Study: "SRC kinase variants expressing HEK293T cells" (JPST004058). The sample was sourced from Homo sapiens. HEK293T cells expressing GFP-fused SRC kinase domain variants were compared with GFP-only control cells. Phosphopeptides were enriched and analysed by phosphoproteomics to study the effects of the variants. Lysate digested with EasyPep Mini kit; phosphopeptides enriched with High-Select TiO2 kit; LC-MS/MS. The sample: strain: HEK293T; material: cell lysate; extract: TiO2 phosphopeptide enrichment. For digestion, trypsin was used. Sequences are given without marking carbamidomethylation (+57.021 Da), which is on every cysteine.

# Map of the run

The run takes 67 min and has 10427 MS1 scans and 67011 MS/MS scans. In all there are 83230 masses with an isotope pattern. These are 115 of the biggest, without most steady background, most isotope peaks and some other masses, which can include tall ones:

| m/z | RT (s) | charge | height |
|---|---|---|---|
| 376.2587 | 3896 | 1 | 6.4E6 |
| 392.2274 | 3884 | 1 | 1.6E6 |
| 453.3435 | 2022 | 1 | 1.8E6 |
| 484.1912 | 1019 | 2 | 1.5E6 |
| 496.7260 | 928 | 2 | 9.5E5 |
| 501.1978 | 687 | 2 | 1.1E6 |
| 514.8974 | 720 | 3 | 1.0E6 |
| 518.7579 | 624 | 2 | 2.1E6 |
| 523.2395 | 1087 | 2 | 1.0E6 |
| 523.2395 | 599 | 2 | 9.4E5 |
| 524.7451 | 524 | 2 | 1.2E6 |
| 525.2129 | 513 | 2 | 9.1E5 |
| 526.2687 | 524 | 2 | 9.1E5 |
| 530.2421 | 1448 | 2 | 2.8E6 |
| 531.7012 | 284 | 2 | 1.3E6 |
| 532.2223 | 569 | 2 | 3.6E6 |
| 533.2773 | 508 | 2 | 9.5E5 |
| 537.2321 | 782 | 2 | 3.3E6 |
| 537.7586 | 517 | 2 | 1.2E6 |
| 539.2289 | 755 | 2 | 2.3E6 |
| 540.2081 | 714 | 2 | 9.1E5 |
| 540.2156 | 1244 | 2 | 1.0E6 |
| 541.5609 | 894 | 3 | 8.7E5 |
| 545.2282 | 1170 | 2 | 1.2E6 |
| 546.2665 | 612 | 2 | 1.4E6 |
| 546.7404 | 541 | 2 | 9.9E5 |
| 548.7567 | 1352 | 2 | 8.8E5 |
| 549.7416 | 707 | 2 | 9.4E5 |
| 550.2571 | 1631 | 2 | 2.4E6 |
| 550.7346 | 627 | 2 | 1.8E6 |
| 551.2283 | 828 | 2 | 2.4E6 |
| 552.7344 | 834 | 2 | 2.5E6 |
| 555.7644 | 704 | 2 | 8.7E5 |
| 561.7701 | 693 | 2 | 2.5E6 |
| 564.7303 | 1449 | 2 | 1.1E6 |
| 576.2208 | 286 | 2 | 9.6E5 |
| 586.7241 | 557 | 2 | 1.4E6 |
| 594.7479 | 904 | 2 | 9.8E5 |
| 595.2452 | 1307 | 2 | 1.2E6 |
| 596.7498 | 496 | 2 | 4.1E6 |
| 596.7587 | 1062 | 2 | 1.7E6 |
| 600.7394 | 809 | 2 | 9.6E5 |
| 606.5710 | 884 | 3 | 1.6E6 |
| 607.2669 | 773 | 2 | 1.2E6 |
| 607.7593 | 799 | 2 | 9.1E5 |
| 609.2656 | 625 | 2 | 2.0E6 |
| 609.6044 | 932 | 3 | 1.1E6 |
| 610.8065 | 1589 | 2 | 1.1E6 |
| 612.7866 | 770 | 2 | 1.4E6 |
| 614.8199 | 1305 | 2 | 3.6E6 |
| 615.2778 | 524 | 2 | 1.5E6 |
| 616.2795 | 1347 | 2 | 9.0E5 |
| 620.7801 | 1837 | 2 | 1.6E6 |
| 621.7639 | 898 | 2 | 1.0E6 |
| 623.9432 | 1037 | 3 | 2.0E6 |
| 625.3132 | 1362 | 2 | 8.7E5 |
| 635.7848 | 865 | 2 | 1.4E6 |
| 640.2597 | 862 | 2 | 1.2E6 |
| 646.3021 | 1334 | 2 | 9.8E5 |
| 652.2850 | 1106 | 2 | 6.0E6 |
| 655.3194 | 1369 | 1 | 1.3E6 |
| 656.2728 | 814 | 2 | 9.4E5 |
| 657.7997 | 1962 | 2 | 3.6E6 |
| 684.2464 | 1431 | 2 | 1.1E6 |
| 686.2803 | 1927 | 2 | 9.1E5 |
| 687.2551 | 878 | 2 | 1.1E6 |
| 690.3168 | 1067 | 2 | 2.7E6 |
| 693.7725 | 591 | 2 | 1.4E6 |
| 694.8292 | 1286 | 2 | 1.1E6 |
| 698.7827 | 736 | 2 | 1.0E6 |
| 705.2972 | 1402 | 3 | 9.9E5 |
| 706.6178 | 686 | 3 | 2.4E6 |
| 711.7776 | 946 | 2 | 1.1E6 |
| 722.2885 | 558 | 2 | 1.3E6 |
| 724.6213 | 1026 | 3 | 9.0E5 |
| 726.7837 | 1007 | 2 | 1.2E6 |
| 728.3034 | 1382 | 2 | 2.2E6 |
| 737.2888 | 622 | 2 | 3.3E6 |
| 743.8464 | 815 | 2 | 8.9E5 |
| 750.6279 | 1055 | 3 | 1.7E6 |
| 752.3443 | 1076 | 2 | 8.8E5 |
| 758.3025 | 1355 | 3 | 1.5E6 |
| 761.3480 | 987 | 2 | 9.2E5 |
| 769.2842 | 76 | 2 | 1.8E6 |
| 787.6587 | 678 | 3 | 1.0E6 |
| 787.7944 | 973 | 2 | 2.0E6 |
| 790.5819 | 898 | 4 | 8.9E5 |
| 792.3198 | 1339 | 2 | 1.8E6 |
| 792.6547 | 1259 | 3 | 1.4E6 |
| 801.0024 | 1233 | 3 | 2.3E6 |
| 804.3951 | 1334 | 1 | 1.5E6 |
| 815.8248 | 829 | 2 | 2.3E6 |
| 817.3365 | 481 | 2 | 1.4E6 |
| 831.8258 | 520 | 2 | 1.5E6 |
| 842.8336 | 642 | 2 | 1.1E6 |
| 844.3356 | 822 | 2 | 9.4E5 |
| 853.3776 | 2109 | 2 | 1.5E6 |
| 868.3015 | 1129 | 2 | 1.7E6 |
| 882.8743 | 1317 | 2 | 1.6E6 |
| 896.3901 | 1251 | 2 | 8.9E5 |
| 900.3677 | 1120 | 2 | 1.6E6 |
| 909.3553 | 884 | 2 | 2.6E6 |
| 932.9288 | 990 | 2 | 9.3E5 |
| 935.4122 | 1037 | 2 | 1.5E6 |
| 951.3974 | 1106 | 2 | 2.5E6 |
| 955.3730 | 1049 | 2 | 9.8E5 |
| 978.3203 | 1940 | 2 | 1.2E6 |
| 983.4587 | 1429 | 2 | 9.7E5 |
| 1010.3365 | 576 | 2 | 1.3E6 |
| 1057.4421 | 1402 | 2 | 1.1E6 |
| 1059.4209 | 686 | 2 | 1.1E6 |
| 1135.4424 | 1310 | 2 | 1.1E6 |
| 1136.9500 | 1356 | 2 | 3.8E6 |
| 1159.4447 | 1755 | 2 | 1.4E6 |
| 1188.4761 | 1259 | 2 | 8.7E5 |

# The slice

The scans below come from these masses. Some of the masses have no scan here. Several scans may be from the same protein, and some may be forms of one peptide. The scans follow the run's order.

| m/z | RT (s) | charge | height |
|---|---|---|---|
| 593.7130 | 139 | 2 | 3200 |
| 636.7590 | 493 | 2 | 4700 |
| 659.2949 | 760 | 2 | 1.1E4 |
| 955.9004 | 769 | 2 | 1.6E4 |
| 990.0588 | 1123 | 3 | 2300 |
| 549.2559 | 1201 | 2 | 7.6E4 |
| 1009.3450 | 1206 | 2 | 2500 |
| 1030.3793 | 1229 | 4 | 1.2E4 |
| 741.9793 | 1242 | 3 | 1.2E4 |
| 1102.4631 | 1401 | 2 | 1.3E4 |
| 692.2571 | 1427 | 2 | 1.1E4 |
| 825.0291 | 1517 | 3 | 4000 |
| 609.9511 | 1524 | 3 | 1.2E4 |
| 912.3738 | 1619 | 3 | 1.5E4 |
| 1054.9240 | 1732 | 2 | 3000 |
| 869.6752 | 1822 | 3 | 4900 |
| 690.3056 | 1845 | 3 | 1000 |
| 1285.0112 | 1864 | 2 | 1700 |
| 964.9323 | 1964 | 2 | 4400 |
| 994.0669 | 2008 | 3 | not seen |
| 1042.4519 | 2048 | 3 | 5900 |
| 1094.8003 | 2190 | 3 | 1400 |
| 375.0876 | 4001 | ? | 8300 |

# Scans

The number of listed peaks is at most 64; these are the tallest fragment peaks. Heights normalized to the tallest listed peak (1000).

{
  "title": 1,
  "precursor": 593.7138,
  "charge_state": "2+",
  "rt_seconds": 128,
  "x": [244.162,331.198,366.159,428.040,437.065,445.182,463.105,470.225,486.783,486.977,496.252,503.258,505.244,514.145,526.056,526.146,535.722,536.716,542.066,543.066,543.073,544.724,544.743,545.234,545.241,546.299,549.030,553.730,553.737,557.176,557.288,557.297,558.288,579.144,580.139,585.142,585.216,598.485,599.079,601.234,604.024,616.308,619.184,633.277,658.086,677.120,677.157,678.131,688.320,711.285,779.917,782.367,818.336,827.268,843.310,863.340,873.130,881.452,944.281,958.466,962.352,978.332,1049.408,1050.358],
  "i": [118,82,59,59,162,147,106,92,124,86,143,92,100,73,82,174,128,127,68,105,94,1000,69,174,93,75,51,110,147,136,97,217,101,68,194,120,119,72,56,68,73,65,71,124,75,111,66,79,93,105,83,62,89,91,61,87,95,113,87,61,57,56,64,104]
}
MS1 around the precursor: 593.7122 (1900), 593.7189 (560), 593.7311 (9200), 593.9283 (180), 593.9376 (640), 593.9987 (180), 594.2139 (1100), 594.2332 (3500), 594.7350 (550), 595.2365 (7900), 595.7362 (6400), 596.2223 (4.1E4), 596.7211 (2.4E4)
Ranked matches:
1. HAEPS[+79.9663]SS[+79.9663]PSK - 40%
2. HAEPSS[+79.9663]S[+79.9663]PSK - 25%
3. HAEPS[+79.9663]S[+79.9663]SPSK - 15%
The doubt is over which residue is modified.
Explained peaks (top candidate):
331.20  y3
544.72  prec-H3PO4++
585.22  y5
978.33  y8

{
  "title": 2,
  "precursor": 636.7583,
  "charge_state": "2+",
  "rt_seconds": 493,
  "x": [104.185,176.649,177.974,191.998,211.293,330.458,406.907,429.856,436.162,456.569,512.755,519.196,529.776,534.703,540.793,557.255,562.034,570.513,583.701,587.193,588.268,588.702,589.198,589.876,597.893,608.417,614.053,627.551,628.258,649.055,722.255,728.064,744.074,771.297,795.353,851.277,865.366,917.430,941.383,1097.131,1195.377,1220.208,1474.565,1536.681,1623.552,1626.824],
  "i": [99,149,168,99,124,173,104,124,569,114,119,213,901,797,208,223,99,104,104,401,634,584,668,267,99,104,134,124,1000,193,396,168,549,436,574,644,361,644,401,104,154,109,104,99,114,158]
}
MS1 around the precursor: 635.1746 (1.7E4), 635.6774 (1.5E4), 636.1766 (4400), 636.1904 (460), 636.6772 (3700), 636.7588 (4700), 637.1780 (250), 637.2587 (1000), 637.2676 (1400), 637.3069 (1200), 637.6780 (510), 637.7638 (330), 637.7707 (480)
Ranked matches: unassigned

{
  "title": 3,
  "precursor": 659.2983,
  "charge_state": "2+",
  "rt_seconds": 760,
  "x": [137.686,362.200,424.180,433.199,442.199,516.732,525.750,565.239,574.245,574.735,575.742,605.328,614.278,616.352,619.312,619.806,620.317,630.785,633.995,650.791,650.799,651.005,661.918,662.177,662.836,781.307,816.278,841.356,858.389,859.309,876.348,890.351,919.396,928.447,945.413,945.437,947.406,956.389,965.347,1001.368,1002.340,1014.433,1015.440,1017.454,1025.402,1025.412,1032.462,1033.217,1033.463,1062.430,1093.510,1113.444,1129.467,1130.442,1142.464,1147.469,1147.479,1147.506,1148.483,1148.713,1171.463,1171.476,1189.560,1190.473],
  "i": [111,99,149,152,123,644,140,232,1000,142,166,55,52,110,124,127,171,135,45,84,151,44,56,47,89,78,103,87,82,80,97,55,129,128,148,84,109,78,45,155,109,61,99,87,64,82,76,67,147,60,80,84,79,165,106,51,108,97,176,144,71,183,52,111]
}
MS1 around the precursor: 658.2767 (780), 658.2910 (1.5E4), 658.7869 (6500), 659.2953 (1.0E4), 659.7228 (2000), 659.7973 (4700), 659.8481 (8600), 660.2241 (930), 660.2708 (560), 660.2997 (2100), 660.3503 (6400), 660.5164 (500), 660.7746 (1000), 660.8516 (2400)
Ranked matches:
1. GIDSSY[+79.9663]RPSQK - 99%
Explained peaks:
362.20  y3
442.20  b5-H2O
516.73  y8++
565.24  y9-H2O++
574.25  y9++
630.79  y10++
650.79  prec-NH3++
841.36  y6-NH3
858.39  y6
945.41  y7
956.39  b8
1014.43  y8-H2O
1015.44  y8-NH3
1025.41  b9-H2O
1032.46  y8
1129.47  y9-H2O
1130.44  y9-NH3
1147.48  y9
1171.48  b10

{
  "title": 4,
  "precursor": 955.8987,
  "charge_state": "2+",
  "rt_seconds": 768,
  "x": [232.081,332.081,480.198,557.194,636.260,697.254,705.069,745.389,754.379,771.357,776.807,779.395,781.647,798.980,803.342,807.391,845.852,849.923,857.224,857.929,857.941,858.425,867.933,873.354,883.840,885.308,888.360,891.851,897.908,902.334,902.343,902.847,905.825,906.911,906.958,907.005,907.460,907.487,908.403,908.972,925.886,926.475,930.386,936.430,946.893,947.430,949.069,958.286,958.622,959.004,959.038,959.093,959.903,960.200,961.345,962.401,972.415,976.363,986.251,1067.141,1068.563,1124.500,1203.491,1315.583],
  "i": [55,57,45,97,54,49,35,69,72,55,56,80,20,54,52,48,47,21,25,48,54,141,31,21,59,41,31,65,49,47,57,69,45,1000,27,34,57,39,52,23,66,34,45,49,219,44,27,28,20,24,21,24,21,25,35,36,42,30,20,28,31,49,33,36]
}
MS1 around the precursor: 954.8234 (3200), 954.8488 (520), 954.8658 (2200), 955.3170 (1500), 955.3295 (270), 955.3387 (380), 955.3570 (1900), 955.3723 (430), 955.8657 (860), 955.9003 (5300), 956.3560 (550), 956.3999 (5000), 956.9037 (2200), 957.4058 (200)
Ranked matches:
1. RRS[+79.9663]EVVESTTES[+79.9663]QDK - 80%
Explained peaks:
480.20  b3
557.19  y4
779.40  a6
807.39  b6
906.91  prec-H3PO4++
936.43  b7
946.89  prec-H2O++
1124.50  b9
1203.49  y10

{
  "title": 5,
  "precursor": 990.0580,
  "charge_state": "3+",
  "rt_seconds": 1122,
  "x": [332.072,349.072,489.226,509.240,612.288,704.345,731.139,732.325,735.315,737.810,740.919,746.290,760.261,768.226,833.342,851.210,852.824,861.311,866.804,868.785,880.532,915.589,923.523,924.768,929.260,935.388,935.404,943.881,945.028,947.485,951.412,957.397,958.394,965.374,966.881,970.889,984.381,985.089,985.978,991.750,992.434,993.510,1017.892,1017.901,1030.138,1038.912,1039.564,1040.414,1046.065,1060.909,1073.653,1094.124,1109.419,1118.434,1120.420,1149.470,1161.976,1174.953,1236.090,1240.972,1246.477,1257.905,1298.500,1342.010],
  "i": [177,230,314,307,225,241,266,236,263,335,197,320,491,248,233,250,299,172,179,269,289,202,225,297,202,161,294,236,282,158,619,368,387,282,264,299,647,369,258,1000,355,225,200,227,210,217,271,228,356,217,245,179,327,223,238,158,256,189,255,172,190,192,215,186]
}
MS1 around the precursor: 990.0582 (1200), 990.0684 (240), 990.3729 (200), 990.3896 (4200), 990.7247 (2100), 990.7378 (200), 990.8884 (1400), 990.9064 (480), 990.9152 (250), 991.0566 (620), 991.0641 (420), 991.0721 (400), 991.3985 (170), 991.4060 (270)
Ranked matches:
1. SSLSNNECGSLDKTS[+79.9663]PEM[+15.9949]SNSNNDER - 60%
2. SSLSNNECGSLDKT[+79.9663]SPEM[+15.9949]SNSNNDER - 15%
3. SSLSNNECGSLDKTSPEM[+15.9949]SNS[+79.9663]NNDER - 5%
4. SSLSNNECGSLDKTSPEM[+15.9949]S[+79.9663]NSNNDER - 5%
The doubt is over which residue is modified.
Explained peaks (top candidate):
489.23  b5
732.33  b7
852.82  y14++
935.39  y8
943.88  b17++
957.40  prec-H3PO4+++
966.88  y16++
984.38  prec-NH3+++
1038.91  y18++
1060.91  b19++
1109.42  b20-NH3++
1149.47  b11
1174.95  y20-NH3++
1246.48  b12-H2O

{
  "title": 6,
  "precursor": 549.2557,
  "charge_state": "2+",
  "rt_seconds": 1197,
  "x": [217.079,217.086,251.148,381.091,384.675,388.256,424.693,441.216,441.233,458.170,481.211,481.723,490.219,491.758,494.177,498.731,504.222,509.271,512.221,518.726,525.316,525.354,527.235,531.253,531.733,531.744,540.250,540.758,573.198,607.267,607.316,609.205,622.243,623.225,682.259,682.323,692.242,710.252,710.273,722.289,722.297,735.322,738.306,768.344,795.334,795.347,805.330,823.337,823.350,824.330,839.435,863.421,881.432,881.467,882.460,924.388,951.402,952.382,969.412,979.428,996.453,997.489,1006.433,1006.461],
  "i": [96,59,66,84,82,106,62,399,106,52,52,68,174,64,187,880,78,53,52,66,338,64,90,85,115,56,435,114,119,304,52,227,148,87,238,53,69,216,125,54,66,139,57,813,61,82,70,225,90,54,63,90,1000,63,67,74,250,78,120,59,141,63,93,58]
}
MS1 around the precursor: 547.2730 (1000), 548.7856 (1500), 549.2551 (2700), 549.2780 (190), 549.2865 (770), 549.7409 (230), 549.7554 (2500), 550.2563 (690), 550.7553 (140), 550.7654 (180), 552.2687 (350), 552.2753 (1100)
Ranked matches:
1. TDLY[+79.9663]HLQK - 99%
Explained peaks:
217.08  b2
251.15  int HL
384.68  y5++
388.26  y3
441.22  y6++
490.22  y7-NH3++
494.18  int LY[+79.9663]H
498.73  y7++
525.32  y4
540.25  prec-H2O++
573.20  b4
607.27  int LY[+79.9663]HL
609.21  int DLY[+79.9663]H
682.26  a5
692.24  b5-H2O
710.25  b5
768.34  y5
795.35  a6
805.33  b6-H2O
823.34  b6
881.43  y6
951.40  b7
979.43  y7-NH3
996.45  y7

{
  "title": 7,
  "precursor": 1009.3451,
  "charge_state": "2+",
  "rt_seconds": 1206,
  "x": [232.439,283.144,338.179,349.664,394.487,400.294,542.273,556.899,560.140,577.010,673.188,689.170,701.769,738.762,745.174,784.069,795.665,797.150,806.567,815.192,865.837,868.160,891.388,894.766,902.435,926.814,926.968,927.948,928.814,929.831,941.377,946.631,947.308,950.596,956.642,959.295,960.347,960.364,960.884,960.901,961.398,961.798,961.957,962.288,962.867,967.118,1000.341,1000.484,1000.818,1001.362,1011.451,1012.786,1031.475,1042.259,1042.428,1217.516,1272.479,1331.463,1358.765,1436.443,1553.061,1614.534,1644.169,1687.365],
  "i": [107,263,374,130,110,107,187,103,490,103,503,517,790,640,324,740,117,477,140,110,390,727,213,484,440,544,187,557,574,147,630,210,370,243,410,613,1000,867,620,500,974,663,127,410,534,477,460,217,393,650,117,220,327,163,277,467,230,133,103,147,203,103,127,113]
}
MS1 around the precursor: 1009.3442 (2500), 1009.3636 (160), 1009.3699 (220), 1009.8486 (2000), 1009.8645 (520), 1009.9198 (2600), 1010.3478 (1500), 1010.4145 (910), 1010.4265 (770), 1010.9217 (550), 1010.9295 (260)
Ranked matches: no peptide assigned

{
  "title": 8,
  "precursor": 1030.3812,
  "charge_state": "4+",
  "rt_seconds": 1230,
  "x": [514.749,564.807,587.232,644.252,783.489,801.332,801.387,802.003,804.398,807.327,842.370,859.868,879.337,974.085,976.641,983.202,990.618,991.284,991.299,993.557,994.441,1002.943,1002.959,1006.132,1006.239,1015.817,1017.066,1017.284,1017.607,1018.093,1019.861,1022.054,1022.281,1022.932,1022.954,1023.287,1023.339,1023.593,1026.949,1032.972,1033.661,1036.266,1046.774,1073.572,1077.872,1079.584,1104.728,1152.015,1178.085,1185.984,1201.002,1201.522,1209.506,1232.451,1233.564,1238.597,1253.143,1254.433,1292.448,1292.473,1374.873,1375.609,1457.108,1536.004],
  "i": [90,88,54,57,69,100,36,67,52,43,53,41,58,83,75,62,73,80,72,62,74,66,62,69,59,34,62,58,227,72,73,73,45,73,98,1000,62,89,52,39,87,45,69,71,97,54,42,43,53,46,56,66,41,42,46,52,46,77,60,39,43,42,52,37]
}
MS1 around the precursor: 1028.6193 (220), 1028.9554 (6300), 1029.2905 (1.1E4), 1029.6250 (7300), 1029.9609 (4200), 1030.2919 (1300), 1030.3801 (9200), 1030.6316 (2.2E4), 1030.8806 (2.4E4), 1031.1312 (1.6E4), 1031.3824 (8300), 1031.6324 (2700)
Ranked matches:
1. LGGDEDGYEEEEDENSRQS[+79.9663]EDDDSET[+79.9663]EKPEADDPK - 10%
2. LGGDEDGYEEEEDENS[+79.9663]RQSEDDDSET[+79.9663]EKPEADDPK - 10%
3. LGGDEDGY[+79.9663]EEEEDENSRQSEDDDSET[+79.9663]EKPEADDPK - 10%
4. LGGDEDGYEEEEDENSRQSEDDDS[+79.9663]ET[+79.9663]EKPEADDPK - 10%
The doubt is over which residue is modified.
Explained peaks (top candidate):
514.75  y9++
587.23  b6
644.25  b7
807.33  b8
1104.73  y27+++
1178.09  y29+++
1209.51  y10
1232.45  b21++
1292.45  b33+++

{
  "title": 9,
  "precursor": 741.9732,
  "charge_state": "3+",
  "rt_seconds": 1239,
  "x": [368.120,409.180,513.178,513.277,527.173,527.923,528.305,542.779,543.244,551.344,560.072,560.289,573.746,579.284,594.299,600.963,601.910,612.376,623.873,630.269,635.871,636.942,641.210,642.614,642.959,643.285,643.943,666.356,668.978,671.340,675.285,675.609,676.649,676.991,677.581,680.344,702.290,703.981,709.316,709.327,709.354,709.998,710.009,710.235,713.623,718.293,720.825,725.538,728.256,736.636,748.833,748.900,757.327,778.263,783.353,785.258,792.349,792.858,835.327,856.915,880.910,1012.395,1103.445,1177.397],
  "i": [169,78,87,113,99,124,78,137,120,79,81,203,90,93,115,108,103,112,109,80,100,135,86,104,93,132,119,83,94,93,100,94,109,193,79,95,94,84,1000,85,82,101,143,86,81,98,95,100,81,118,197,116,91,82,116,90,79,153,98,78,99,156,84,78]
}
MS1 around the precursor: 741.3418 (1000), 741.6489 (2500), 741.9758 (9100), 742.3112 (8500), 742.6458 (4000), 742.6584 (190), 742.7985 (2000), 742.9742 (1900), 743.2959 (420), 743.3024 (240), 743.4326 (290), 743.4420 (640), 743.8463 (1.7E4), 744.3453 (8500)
Ranked matches:
1. SLS[+79.9663]SGESGPGSPTHSHSLS[+79.9663]PR - 15%
2. SLS[+79.9663]SGESGPGS[+79.9663]PTHSHSLSPR - 10%
3. SLS[+79.9663]SGESGPGSPTHS[+79.9663]HSLSPR - 10%
4. SLS[+79.9663]SGESGPGSPTHSHS[+79.9663]LSPR - 10%
The doubt is over which residue is modified.
Explained peaks (top candidate):
368.12  b3
543.24  b6-H3PO4
594.30  y11-H3PO4++
630.27  b7-H3PO4
641.21  b6
643.29  y11++
671.34  y13-H3PO4++
709.32  prec-H3PO4+++
710.24  b7-H2O
748.83  y14++
792.35  y15++
1012.40  y19++

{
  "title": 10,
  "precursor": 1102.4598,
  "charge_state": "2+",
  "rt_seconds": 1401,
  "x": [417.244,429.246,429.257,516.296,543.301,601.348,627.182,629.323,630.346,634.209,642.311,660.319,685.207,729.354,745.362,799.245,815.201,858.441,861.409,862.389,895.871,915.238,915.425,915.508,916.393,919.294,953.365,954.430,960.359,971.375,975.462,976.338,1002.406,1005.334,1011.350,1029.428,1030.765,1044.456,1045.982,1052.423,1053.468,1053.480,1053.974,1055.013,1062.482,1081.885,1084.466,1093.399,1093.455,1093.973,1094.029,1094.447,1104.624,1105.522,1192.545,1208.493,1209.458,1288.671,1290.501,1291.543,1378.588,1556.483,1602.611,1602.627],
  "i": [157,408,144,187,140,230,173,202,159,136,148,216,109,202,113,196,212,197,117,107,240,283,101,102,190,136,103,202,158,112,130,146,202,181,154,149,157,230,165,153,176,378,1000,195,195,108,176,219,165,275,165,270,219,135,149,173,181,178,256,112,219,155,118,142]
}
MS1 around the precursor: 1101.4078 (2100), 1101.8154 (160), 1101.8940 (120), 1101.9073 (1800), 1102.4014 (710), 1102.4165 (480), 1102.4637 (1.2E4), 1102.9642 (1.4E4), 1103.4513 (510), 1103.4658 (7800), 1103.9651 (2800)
Ranked matches:
1. LSSEVSGS[+79.9663]GSGNFGEEGNPQGK - 30%
2. LSSEVSGSGS[+79.9663]GNFGEEGNPQGK - 30%
3. LSSEVS[+79.9663]GSGSGNFGEEGNPQGK - 25%
4. LSS[+79.9663]EVSGSGSGNFGEEGNPQGK - 5%
The doubt is over which residue is modified.
Explained peaks (top candidate):
429.25  y4
642.31  b7-H2O
660.32  b7
729.35  y7
915.43  y9
953.37  b10-H2O
971.38  b10
1002.41  y20++
1044.46  b12-H3PO4
1053.47  prec-H3PO4++
1062.48  y10
1093.46  prec-H2O++

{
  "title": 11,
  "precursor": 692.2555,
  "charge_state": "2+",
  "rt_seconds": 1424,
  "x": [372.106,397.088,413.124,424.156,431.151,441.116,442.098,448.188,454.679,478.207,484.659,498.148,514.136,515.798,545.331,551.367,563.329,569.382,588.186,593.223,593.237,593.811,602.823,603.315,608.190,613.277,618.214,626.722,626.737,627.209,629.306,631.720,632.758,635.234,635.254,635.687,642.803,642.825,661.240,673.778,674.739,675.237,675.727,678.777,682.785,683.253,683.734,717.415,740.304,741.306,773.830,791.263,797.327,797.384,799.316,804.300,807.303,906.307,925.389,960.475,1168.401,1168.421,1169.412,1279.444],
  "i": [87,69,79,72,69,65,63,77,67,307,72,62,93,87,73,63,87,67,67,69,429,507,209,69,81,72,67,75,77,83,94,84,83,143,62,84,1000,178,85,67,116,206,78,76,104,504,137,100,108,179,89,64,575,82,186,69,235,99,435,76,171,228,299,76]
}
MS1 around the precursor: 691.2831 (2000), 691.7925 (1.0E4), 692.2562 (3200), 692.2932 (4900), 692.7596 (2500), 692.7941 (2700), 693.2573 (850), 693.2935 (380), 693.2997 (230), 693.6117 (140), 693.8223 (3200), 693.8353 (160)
Ranked matches:
1. FVS[+79.9663]M[+15.9949]ETDSDEK - 50%
2. FVSM[+15.9949]ET[+79.9663]DSDEK - 5%
The doubt is over which residue is modified.
Explained peaks (top candidate):
478.21  y4
593.24  y5
683.25  prec-H2O++
683.73  prec-NH3++
791.26  b6
906.31  b7

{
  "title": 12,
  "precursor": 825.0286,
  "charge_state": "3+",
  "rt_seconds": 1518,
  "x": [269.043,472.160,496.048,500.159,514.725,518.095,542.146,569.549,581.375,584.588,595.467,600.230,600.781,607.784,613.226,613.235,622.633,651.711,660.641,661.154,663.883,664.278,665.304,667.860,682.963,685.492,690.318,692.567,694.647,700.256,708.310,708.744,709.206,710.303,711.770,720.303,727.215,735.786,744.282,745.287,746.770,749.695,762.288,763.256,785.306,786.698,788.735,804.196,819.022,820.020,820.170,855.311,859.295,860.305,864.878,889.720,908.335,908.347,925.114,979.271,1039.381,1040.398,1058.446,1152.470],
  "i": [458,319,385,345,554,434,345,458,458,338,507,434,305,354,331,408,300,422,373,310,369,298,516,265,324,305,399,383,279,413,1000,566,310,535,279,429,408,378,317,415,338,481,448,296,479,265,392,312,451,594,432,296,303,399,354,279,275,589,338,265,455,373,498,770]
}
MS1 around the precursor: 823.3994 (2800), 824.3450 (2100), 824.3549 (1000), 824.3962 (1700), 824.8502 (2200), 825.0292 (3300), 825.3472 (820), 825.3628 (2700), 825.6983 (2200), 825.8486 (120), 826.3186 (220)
Ranked matches: none found

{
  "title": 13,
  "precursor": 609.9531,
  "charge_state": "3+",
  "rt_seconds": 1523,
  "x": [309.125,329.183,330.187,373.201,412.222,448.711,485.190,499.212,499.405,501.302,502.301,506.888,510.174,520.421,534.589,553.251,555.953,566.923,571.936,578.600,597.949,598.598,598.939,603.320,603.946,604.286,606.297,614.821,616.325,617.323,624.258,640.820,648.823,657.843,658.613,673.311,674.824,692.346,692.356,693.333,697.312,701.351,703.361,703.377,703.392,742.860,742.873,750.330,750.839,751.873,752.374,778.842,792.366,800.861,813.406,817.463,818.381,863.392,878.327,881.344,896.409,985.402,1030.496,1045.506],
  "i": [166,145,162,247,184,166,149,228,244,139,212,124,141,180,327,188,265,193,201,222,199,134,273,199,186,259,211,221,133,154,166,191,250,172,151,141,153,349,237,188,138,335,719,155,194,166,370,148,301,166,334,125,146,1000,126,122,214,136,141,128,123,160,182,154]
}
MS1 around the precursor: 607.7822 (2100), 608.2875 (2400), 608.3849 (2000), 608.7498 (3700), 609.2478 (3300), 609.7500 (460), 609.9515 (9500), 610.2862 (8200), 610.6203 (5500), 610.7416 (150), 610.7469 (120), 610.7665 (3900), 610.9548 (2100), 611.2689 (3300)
Ranked matches:
1. NLTSSS[+79.9663]LNDISDKPEK - 35%
2. NLTSS[+79.9663]SLNDISDKPEK - 35%
3. NLTS[+79.9663]SSLNDISDKPEK - 25%
The doubt is over which residue is modified.
Explained peaks (top candidate):
329.18  b3
501.30  y4
571.94  y15+++
603.95  prec-H2O+++
604.29  prec-NH3+++
616.33  y5
657.84  y12-H3PO4++
701.35  y13-H3PO4++
703.36  y6
750.33  y13++
751.87  y14-H3PO4++
792.37  b15-H3PO4++
800.86  y14++
1045.51  y9

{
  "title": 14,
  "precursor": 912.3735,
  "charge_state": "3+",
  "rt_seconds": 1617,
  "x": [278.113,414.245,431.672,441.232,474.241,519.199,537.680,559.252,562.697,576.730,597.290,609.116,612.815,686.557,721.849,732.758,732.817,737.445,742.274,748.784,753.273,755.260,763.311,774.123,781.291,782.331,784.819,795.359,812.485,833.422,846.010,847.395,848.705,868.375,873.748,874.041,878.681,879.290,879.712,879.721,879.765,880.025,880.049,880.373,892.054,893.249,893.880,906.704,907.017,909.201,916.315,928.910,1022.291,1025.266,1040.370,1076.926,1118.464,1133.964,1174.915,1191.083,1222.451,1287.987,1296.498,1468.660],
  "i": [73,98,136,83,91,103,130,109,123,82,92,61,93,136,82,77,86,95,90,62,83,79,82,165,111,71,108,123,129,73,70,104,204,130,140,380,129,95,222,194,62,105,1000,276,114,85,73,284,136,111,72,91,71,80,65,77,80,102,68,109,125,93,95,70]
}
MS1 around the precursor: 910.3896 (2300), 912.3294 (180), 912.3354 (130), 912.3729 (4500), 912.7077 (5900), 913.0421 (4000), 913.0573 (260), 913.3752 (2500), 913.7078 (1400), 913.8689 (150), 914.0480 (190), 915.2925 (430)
Ranked matches:
1. KLS[+79.9663]SSS[+79.9663]EPYEEDEFNDDQSIKK - 15%
2. KLSSS[+79.9663]S[+79.9663]EPYEEDEFNDDQSIKK - 15%
3. KLSS[+79.9663]SS[+79.9663]EPYEEDEFNDDQSIKK - 10%
The doubt is over which residue is modified.
Explained peaks (top candidate):
474.24  y8++
833.42  y7
879.29  b7
879.71  prec-H3PO4+++
880.37  y14++
906.70  prec-NH3+++
928.91  y15++
1076.93  y17++
1222.45  b20-NH3++

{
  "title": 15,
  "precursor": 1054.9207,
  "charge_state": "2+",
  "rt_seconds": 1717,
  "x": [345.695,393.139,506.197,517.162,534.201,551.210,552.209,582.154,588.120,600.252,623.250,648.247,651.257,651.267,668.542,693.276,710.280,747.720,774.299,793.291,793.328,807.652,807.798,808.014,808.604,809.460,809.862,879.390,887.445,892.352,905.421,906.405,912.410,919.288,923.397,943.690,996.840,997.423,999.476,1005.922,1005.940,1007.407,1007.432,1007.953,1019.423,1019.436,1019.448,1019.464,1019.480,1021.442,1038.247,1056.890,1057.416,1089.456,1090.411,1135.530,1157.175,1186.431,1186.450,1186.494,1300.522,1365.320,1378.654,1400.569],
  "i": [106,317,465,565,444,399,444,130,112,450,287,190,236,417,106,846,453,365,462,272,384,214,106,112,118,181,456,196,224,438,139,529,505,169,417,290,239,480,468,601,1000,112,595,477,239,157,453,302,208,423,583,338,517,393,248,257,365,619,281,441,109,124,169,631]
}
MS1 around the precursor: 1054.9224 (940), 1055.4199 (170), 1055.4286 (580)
Ranked matches:
1. DYNASASTIS[+79.9663]PPSSMEEDK - 90%
Explained peaks:
393.14  b3
551.21  b5
651.27  y5
793.29  b8-NH3
809.86  y16-H3PO4++
923.40  b9
997.42  y18++
1005.94  prec-H3PO4++
1019.44  y9
1090.41  b10
1186.43  y10
1400.57  y12

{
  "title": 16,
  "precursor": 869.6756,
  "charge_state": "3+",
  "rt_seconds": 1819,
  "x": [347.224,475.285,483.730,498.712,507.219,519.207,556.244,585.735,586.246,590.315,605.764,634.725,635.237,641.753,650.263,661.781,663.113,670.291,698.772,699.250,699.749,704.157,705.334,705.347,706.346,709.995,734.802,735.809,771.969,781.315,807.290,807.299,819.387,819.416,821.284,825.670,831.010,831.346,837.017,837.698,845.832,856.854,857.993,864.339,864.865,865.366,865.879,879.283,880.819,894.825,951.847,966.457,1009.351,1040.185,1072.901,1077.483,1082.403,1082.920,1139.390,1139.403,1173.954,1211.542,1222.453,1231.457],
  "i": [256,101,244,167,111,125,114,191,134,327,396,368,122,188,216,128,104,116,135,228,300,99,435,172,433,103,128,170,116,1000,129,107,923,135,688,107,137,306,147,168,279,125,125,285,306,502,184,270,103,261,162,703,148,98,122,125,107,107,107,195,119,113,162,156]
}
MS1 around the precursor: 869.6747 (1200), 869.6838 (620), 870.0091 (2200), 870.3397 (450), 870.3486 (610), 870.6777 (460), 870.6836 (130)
Ranked matches:
1. KLSS[+79.9663]S[+79.9663]SEPYEEDEFNDDQSIK - 25%
2. KLS[+79.9663]SS[+79.9663]SEPYEEDEFNDDQSIK - 20%
3. KLS[+79.9663]S[+79.9663]SSEPYEEDEFNDDQSIK - 20%
4. KLSSS[+79.9663]S[+79.9663]EPYEEDEFNDDQSIK - 10%
The doubt is over which residue is modified.
Explained peaks (top candidate):
347.22  y3
475.29  y4
483.73  y8++
519.21  int EPYE
585.74  b10-H3PO4++
590.32  y5
605.76  y10++
634.73  b10++
650.26  b11-H3PO4++
661.78  y11-NH3++
670.29  y11++
699.25  b11++
699.75  b11++ M+1
705.35  y6
734.80  y12++
781.32  b7-H3PO4
819.39  y7
821.28  b13++
837.02  prec-H3PO4+++
845.83  b14-H3PO4++
864.87  y14++
865.37  y14++ M+1
879.28  b7
894.83  b14++
951.85  b15++
966.46  y8
1009.35  b16++
1077.48  y9-H2O
1139.40  b9
1222.45  b20-NH3++
1231.46  y20-NH3++

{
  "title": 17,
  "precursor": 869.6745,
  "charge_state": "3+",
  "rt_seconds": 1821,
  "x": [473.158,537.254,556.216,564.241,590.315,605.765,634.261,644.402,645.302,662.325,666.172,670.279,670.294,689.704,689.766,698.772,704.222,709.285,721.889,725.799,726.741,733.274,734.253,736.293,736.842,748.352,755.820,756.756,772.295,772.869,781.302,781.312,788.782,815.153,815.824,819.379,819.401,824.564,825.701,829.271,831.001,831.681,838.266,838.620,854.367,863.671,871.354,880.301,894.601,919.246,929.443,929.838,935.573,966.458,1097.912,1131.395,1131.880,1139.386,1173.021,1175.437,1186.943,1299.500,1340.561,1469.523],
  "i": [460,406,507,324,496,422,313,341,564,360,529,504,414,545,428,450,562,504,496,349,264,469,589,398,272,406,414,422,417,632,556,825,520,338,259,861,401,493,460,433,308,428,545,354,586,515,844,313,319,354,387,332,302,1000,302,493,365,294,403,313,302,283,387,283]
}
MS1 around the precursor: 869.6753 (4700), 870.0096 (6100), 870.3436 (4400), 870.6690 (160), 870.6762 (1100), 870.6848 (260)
Ranked matches:
1. KLSSS[+79.9663]S[+79.9663]EPYEEDEFNDDQSIK - 15%
2. KLSS[+79.9663]SS[+79.9663]EPYEEDEFNDDQSIK - 15%
3. KLS[+79.9663]SSS[+79.9663]EPYEEDEFNDDQSIK - 10%
4. KLSS[+79.9663]S[+79.9663]SEPYEEDEFNDDQSIK - 10%
The doubt is over which residue is modified.
Explained peaks (top candidate):
473.16  int NDDQ
590.32  y5
605.77  y10++
670.28  y11++
725.80  y12-H2O++
756.76  b12++
772.30  b13-H3PO4++
781.31  b7-H3PO4
819.38  y7
863.67  prec-H2O+++
966.46  y8
1131.40  y18-NH3++
1139.39  b9
1299.50  b11-H3PO4

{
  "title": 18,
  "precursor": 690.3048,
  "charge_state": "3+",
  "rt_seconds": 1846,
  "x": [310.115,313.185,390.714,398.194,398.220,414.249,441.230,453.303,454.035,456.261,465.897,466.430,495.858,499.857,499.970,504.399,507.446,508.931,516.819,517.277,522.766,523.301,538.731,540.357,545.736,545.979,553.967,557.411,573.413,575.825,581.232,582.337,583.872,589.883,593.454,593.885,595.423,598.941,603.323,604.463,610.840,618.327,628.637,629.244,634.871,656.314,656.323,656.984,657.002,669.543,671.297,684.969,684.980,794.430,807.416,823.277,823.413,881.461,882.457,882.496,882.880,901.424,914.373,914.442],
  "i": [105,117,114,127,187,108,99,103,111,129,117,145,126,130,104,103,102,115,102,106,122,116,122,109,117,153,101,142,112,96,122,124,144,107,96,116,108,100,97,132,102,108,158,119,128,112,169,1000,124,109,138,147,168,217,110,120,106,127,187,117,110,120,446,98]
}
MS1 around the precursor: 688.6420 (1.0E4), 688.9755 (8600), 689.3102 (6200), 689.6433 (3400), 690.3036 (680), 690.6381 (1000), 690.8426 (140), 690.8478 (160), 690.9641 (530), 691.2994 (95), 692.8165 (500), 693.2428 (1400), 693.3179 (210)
Ranked matches:
1. TTKT[+79.9663]PEDGDYSYEIIEK - 30%
2. T[+79.9663]TKTPEDGDYSYEIIEK - 15%
3. TTKTPEDGDY[+79.9663]SYEIIEK - 10%
4. TT[+79.9663]KTPEDGDYSYEIIEK - 10%
The doubt is over which residue is modified.
Explained peaks (top candidate):
313.19  b3-H2O
441.23  y7++
522.77  y8++
545.74  b10-H3PO4++
629.24  b11-H2O++
794.43  y6
881.46  y7

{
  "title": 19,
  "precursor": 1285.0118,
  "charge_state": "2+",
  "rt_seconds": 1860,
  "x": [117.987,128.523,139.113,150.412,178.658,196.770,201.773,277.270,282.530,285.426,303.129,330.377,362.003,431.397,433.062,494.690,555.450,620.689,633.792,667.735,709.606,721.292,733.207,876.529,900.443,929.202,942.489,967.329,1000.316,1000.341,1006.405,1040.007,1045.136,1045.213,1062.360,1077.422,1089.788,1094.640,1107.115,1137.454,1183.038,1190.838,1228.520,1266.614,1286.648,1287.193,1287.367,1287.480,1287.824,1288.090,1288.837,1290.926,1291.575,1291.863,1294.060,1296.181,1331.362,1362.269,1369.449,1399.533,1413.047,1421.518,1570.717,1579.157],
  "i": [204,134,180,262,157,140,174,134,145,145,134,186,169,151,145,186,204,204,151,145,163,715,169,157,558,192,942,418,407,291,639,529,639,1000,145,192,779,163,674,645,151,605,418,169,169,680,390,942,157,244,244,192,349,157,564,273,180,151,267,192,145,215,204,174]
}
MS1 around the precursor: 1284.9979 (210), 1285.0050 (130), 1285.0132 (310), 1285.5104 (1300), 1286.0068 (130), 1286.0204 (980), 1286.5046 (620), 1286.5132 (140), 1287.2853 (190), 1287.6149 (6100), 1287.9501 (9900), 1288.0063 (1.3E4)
Ranked matches:
1. T[+79.9663]ATCHSSSSPPIDAASAEPY[+79.9663]GFR - 30%
2. TATCHSSSS[+79.9663]PPIDAASAEPY[+79.9663]GFR - 10%
3. TATCHS[+79.9663]SSSPPIDAASAEPY[+79.9663]GFR - 5%
The doubt is over which residue is modified.
Explained peaks (top candidate):
1006.41  y8
1077.42  y9
1421.52  b13
1570.72  y14

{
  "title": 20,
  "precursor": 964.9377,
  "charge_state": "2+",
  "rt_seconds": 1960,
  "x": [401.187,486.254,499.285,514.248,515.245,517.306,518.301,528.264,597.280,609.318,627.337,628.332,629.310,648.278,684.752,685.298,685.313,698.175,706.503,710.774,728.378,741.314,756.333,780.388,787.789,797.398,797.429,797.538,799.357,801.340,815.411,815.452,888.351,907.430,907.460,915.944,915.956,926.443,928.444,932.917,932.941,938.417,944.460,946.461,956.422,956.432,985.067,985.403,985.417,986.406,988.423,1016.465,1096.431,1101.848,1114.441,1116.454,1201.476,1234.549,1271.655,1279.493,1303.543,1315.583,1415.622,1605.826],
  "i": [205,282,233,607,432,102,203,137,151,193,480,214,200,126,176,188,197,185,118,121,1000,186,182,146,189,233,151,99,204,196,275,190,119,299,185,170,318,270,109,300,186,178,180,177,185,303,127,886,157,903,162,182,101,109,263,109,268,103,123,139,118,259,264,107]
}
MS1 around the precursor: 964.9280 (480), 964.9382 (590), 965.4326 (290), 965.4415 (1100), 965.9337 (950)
Ranked matches:
1. EVDGLLTSEPM[+15.9949]GS[+79.9663]PVSSK - 50%
2. EVDGLLTSEPM[+15.9949]GSPVSS[+79.9663]K - 20%
3. EVDGLLTSEPM[+15.9949]GSPVS[+79.9663]SK - 20%
The doubt is over which residue is modified.
Explained peaks (top candidate):
486.25  a5
499.29  y5-H2O
514.25  b5
609.32  b6-H2O
627.34  b6
728.38  b7
741.31  y7
756.33  y14-NH3++
797.40  b8-H2O
815.41  b8
888.35  y8
915.94  prec-H3PO4++
926.44  b9-H2O
944.46  b9
956.42  prec-NH3++
985.40  y9
986.41  y9 M+1
1016.47  y10-H3PO4
1096.43  y10-H2O
1114.44  y10
1201.48  y11
1415.62  y13

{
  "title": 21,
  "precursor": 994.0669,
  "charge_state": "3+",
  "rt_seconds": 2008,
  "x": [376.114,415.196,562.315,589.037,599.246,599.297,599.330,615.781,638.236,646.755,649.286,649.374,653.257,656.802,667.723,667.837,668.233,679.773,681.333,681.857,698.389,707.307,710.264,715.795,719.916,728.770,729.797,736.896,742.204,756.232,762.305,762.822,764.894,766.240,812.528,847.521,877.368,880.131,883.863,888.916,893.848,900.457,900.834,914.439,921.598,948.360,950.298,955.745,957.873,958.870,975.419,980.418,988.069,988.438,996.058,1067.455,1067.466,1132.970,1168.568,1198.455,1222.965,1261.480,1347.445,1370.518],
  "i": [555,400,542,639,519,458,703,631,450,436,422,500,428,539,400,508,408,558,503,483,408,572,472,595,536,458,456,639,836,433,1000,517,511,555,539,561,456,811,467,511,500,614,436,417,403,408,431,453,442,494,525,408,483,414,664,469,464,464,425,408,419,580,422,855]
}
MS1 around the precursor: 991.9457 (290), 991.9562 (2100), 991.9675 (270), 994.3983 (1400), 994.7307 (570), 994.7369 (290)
Ranked matches:
1. SHSESAS[+79.9663]PSALS[+79.9663]SSPNNLS[+79.9663]PTGWSQPK - 45%
Explained peaks:
599.25  b6
766.24  b7
900.46  y8
900.83  b17++
948.36  b18-H2O++
980.42  y17++
988.07  prec-H2O+++
1067.46  y9
1261.48  b23++

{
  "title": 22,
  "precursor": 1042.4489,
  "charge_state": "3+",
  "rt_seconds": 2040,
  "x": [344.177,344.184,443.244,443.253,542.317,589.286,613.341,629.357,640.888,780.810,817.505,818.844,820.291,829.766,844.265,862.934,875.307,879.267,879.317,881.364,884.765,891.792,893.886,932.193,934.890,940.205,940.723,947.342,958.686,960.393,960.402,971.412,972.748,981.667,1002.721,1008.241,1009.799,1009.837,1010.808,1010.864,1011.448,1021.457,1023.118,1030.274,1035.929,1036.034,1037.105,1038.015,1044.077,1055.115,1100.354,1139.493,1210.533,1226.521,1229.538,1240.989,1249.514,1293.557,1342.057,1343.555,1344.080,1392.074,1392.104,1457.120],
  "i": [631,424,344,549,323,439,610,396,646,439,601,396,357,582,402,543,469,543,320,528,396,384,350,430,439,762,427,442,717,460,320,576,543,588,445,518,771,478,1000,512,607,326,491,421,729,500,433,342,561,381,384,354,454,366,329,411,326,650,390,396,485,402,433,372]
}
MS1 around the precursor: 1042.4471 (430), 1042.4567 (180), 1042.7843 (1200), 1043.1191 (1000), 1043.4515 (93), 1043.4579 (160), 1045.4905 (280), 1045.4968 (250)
Ranked matches:
1. TLEVVSPSQSVTGSAGHTPYY[+79.9663]QS[+79.9663]PTDEK - 15%
2. TLEVVSPSQSVTGSAGHTPY[+79.9663]YQS[+79.9663]PTDEK - 10%
3. TLEVVSPSQSVTGSAGHTPY[+79.9663]Y[+79.9663]QSPTDEK - 5%
4. TLEVVSPSQSVTGSAGHT[+79.9663]PYYQS[+79.9663]PTDEK - 5%
The doubt is over which residue is modified.
Explained peaks (top candidate):
344.18  b3
443.25  b4
542.32  b5
589.29  y5
629.36  b6
1009.80  prec-H3PO4+++
1342.06  y24++

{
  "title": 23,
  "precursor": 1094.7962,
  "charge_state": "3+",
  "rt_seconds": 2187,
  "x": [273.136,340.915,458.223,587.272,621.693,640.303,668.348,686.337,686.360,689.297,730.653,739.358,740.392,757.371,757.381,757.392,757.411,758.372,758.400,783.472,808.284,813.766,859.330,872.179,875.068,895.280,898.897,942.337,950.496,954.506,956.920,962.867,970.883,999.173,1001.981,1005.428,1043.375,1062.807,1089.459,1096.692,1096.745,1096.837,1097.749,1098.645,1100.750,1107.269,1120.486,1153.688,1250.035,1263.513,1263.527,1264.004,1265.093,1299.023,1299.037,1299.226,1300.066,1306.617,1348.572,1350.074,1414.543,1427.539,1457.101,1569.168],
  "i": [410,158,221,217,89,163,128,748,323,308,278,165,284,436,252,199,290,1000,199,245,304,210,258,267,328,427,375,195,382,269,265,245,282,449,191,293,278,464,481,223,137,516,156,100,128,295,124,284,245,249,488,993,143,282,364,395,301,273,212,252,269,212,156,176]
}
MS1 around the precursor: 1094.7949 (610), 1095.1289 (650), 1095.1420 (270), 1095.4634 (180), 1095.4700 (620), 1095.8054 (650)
Ranked matches:
1. VSAEAEVAPVS[+79.9663]PEVTQEVVEEHCAS[+79.9663]PEDK - 50%
2. VSAEAEVAPVSPEVT[+79.9663]QEVVEEHCAS[+79.9663]PEDK - 10%
The doubt is over which residue is modified.
Explained peaks (top candidate):
458.22  b5
587.27  b6
686.34  b7
739.36  b8-H2O
757.37  b8
1120.49  b11
1250.04  y22-H3PO4++
1263.51  y21++
1299.02  y22++
1348.57  y23++

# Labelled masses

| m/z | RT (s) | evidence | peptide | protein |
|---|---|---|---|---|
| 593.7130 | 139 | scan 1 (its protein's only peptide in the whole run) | HAEPS[+79.9663]SS[+79.9663]PSK (site uncertain) | USP6NL (rests on one peptide) |
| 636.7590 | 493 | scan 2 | unlabelled | - |
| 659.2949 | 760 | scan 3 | GIDSSY[+79.9663]RPSQK | INTS12 |
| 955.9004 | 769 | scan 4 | RRS[+79.9663]EVVESTTES[+79.9663]QDK (uncertain) | RIF1, if the peptide is right |
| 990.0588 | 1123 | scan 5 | SSLSNNECGSLDKTS[+79.9663]PEM[+15.9949]SNSNNDER (site uncertain) | RIF1 |
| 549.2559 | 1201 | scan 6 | TDLY[+79.9663]HLQK | ORC3 |
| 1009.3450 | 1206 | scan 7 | unlabelled | - |
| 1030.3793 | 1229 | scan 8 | LGGDEDGYEEEEDENSRQS[+79.9663]EDDDSET[+79.9663]EKPEADDPK (only a guess) | SAP30BP, if the peptide is right |
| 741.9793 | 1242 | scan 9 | SLS[+79.9663]SGESGPGSPTHSHSLS[+79.9663]PR (only a guess) | MAST2, if the peptide is right |
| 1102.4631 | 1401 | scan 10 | LSSEVSGS[+79.9663]GSGNFGEEGNPQGK (site uncertain) | IRS4 |
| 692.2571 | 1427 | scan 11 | FVS[+79.9663]M[+15.9949]ETDSDEK (uncertain) | ARFGEF3, if the peptide is right |
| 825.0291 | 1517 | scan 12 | unlabelled | - |
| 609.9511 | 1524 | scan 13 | NLTSSS[+79.9663]LNDISDKPEK (site uncertain) | SLC4A4 |
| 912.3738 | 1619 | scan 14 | KLS[+79.9663]SSS[+79.9663]EPYEEDEFNDDQSIKK (only a guess) | SMARCAD1, if the peptide is right |
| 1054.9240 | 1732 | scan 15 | DYNASASTIS[+79.9663]PPSSMEEDK | MAP1B |
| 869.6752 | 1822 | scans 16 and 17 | KLSS[+79.9663]S[+79.9663]SEPYEEDEFNDDQSIK (only a guess) | SMARCAD1, if the peptide is right |
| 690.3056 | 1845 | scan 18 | TTKT[+79.9663]PEDGDYSYEIIEK (only a guess) | MAP1B, if the peptide is right |
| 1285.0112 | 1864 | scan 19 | T[+79.9663]ATCHSSSSPPIDAASAEPY[+79.9663]GFR (only a guess) | MAP1B, if the peptide is right |
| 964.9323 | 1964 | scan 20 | EVDGLLTSEPM[+15.9949]GS[+79.9663]PVSSK (site uncertain) | ATXN2L |
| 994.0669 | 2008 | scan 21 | SHSESAS[+79.9663]PSALS[+79.9663]SSPNNLS[+79.9663]PTGWSQPK (only a guess) | RAF1, if the peptide is right |
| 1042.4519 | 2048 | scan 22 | TLEVVSPSQSVTGSAGHTPYY[+79.9663]QS[+79.9663]PTDEK (only a guess) | MAP1B, if the peptide is right |
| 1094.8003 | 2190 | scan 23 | VSAEAEVAPVS[+79.9663]PEVTQEVVEEHCAS[+79.9663]PEDK (only a guess) | MAP1B, if the peptide is right |
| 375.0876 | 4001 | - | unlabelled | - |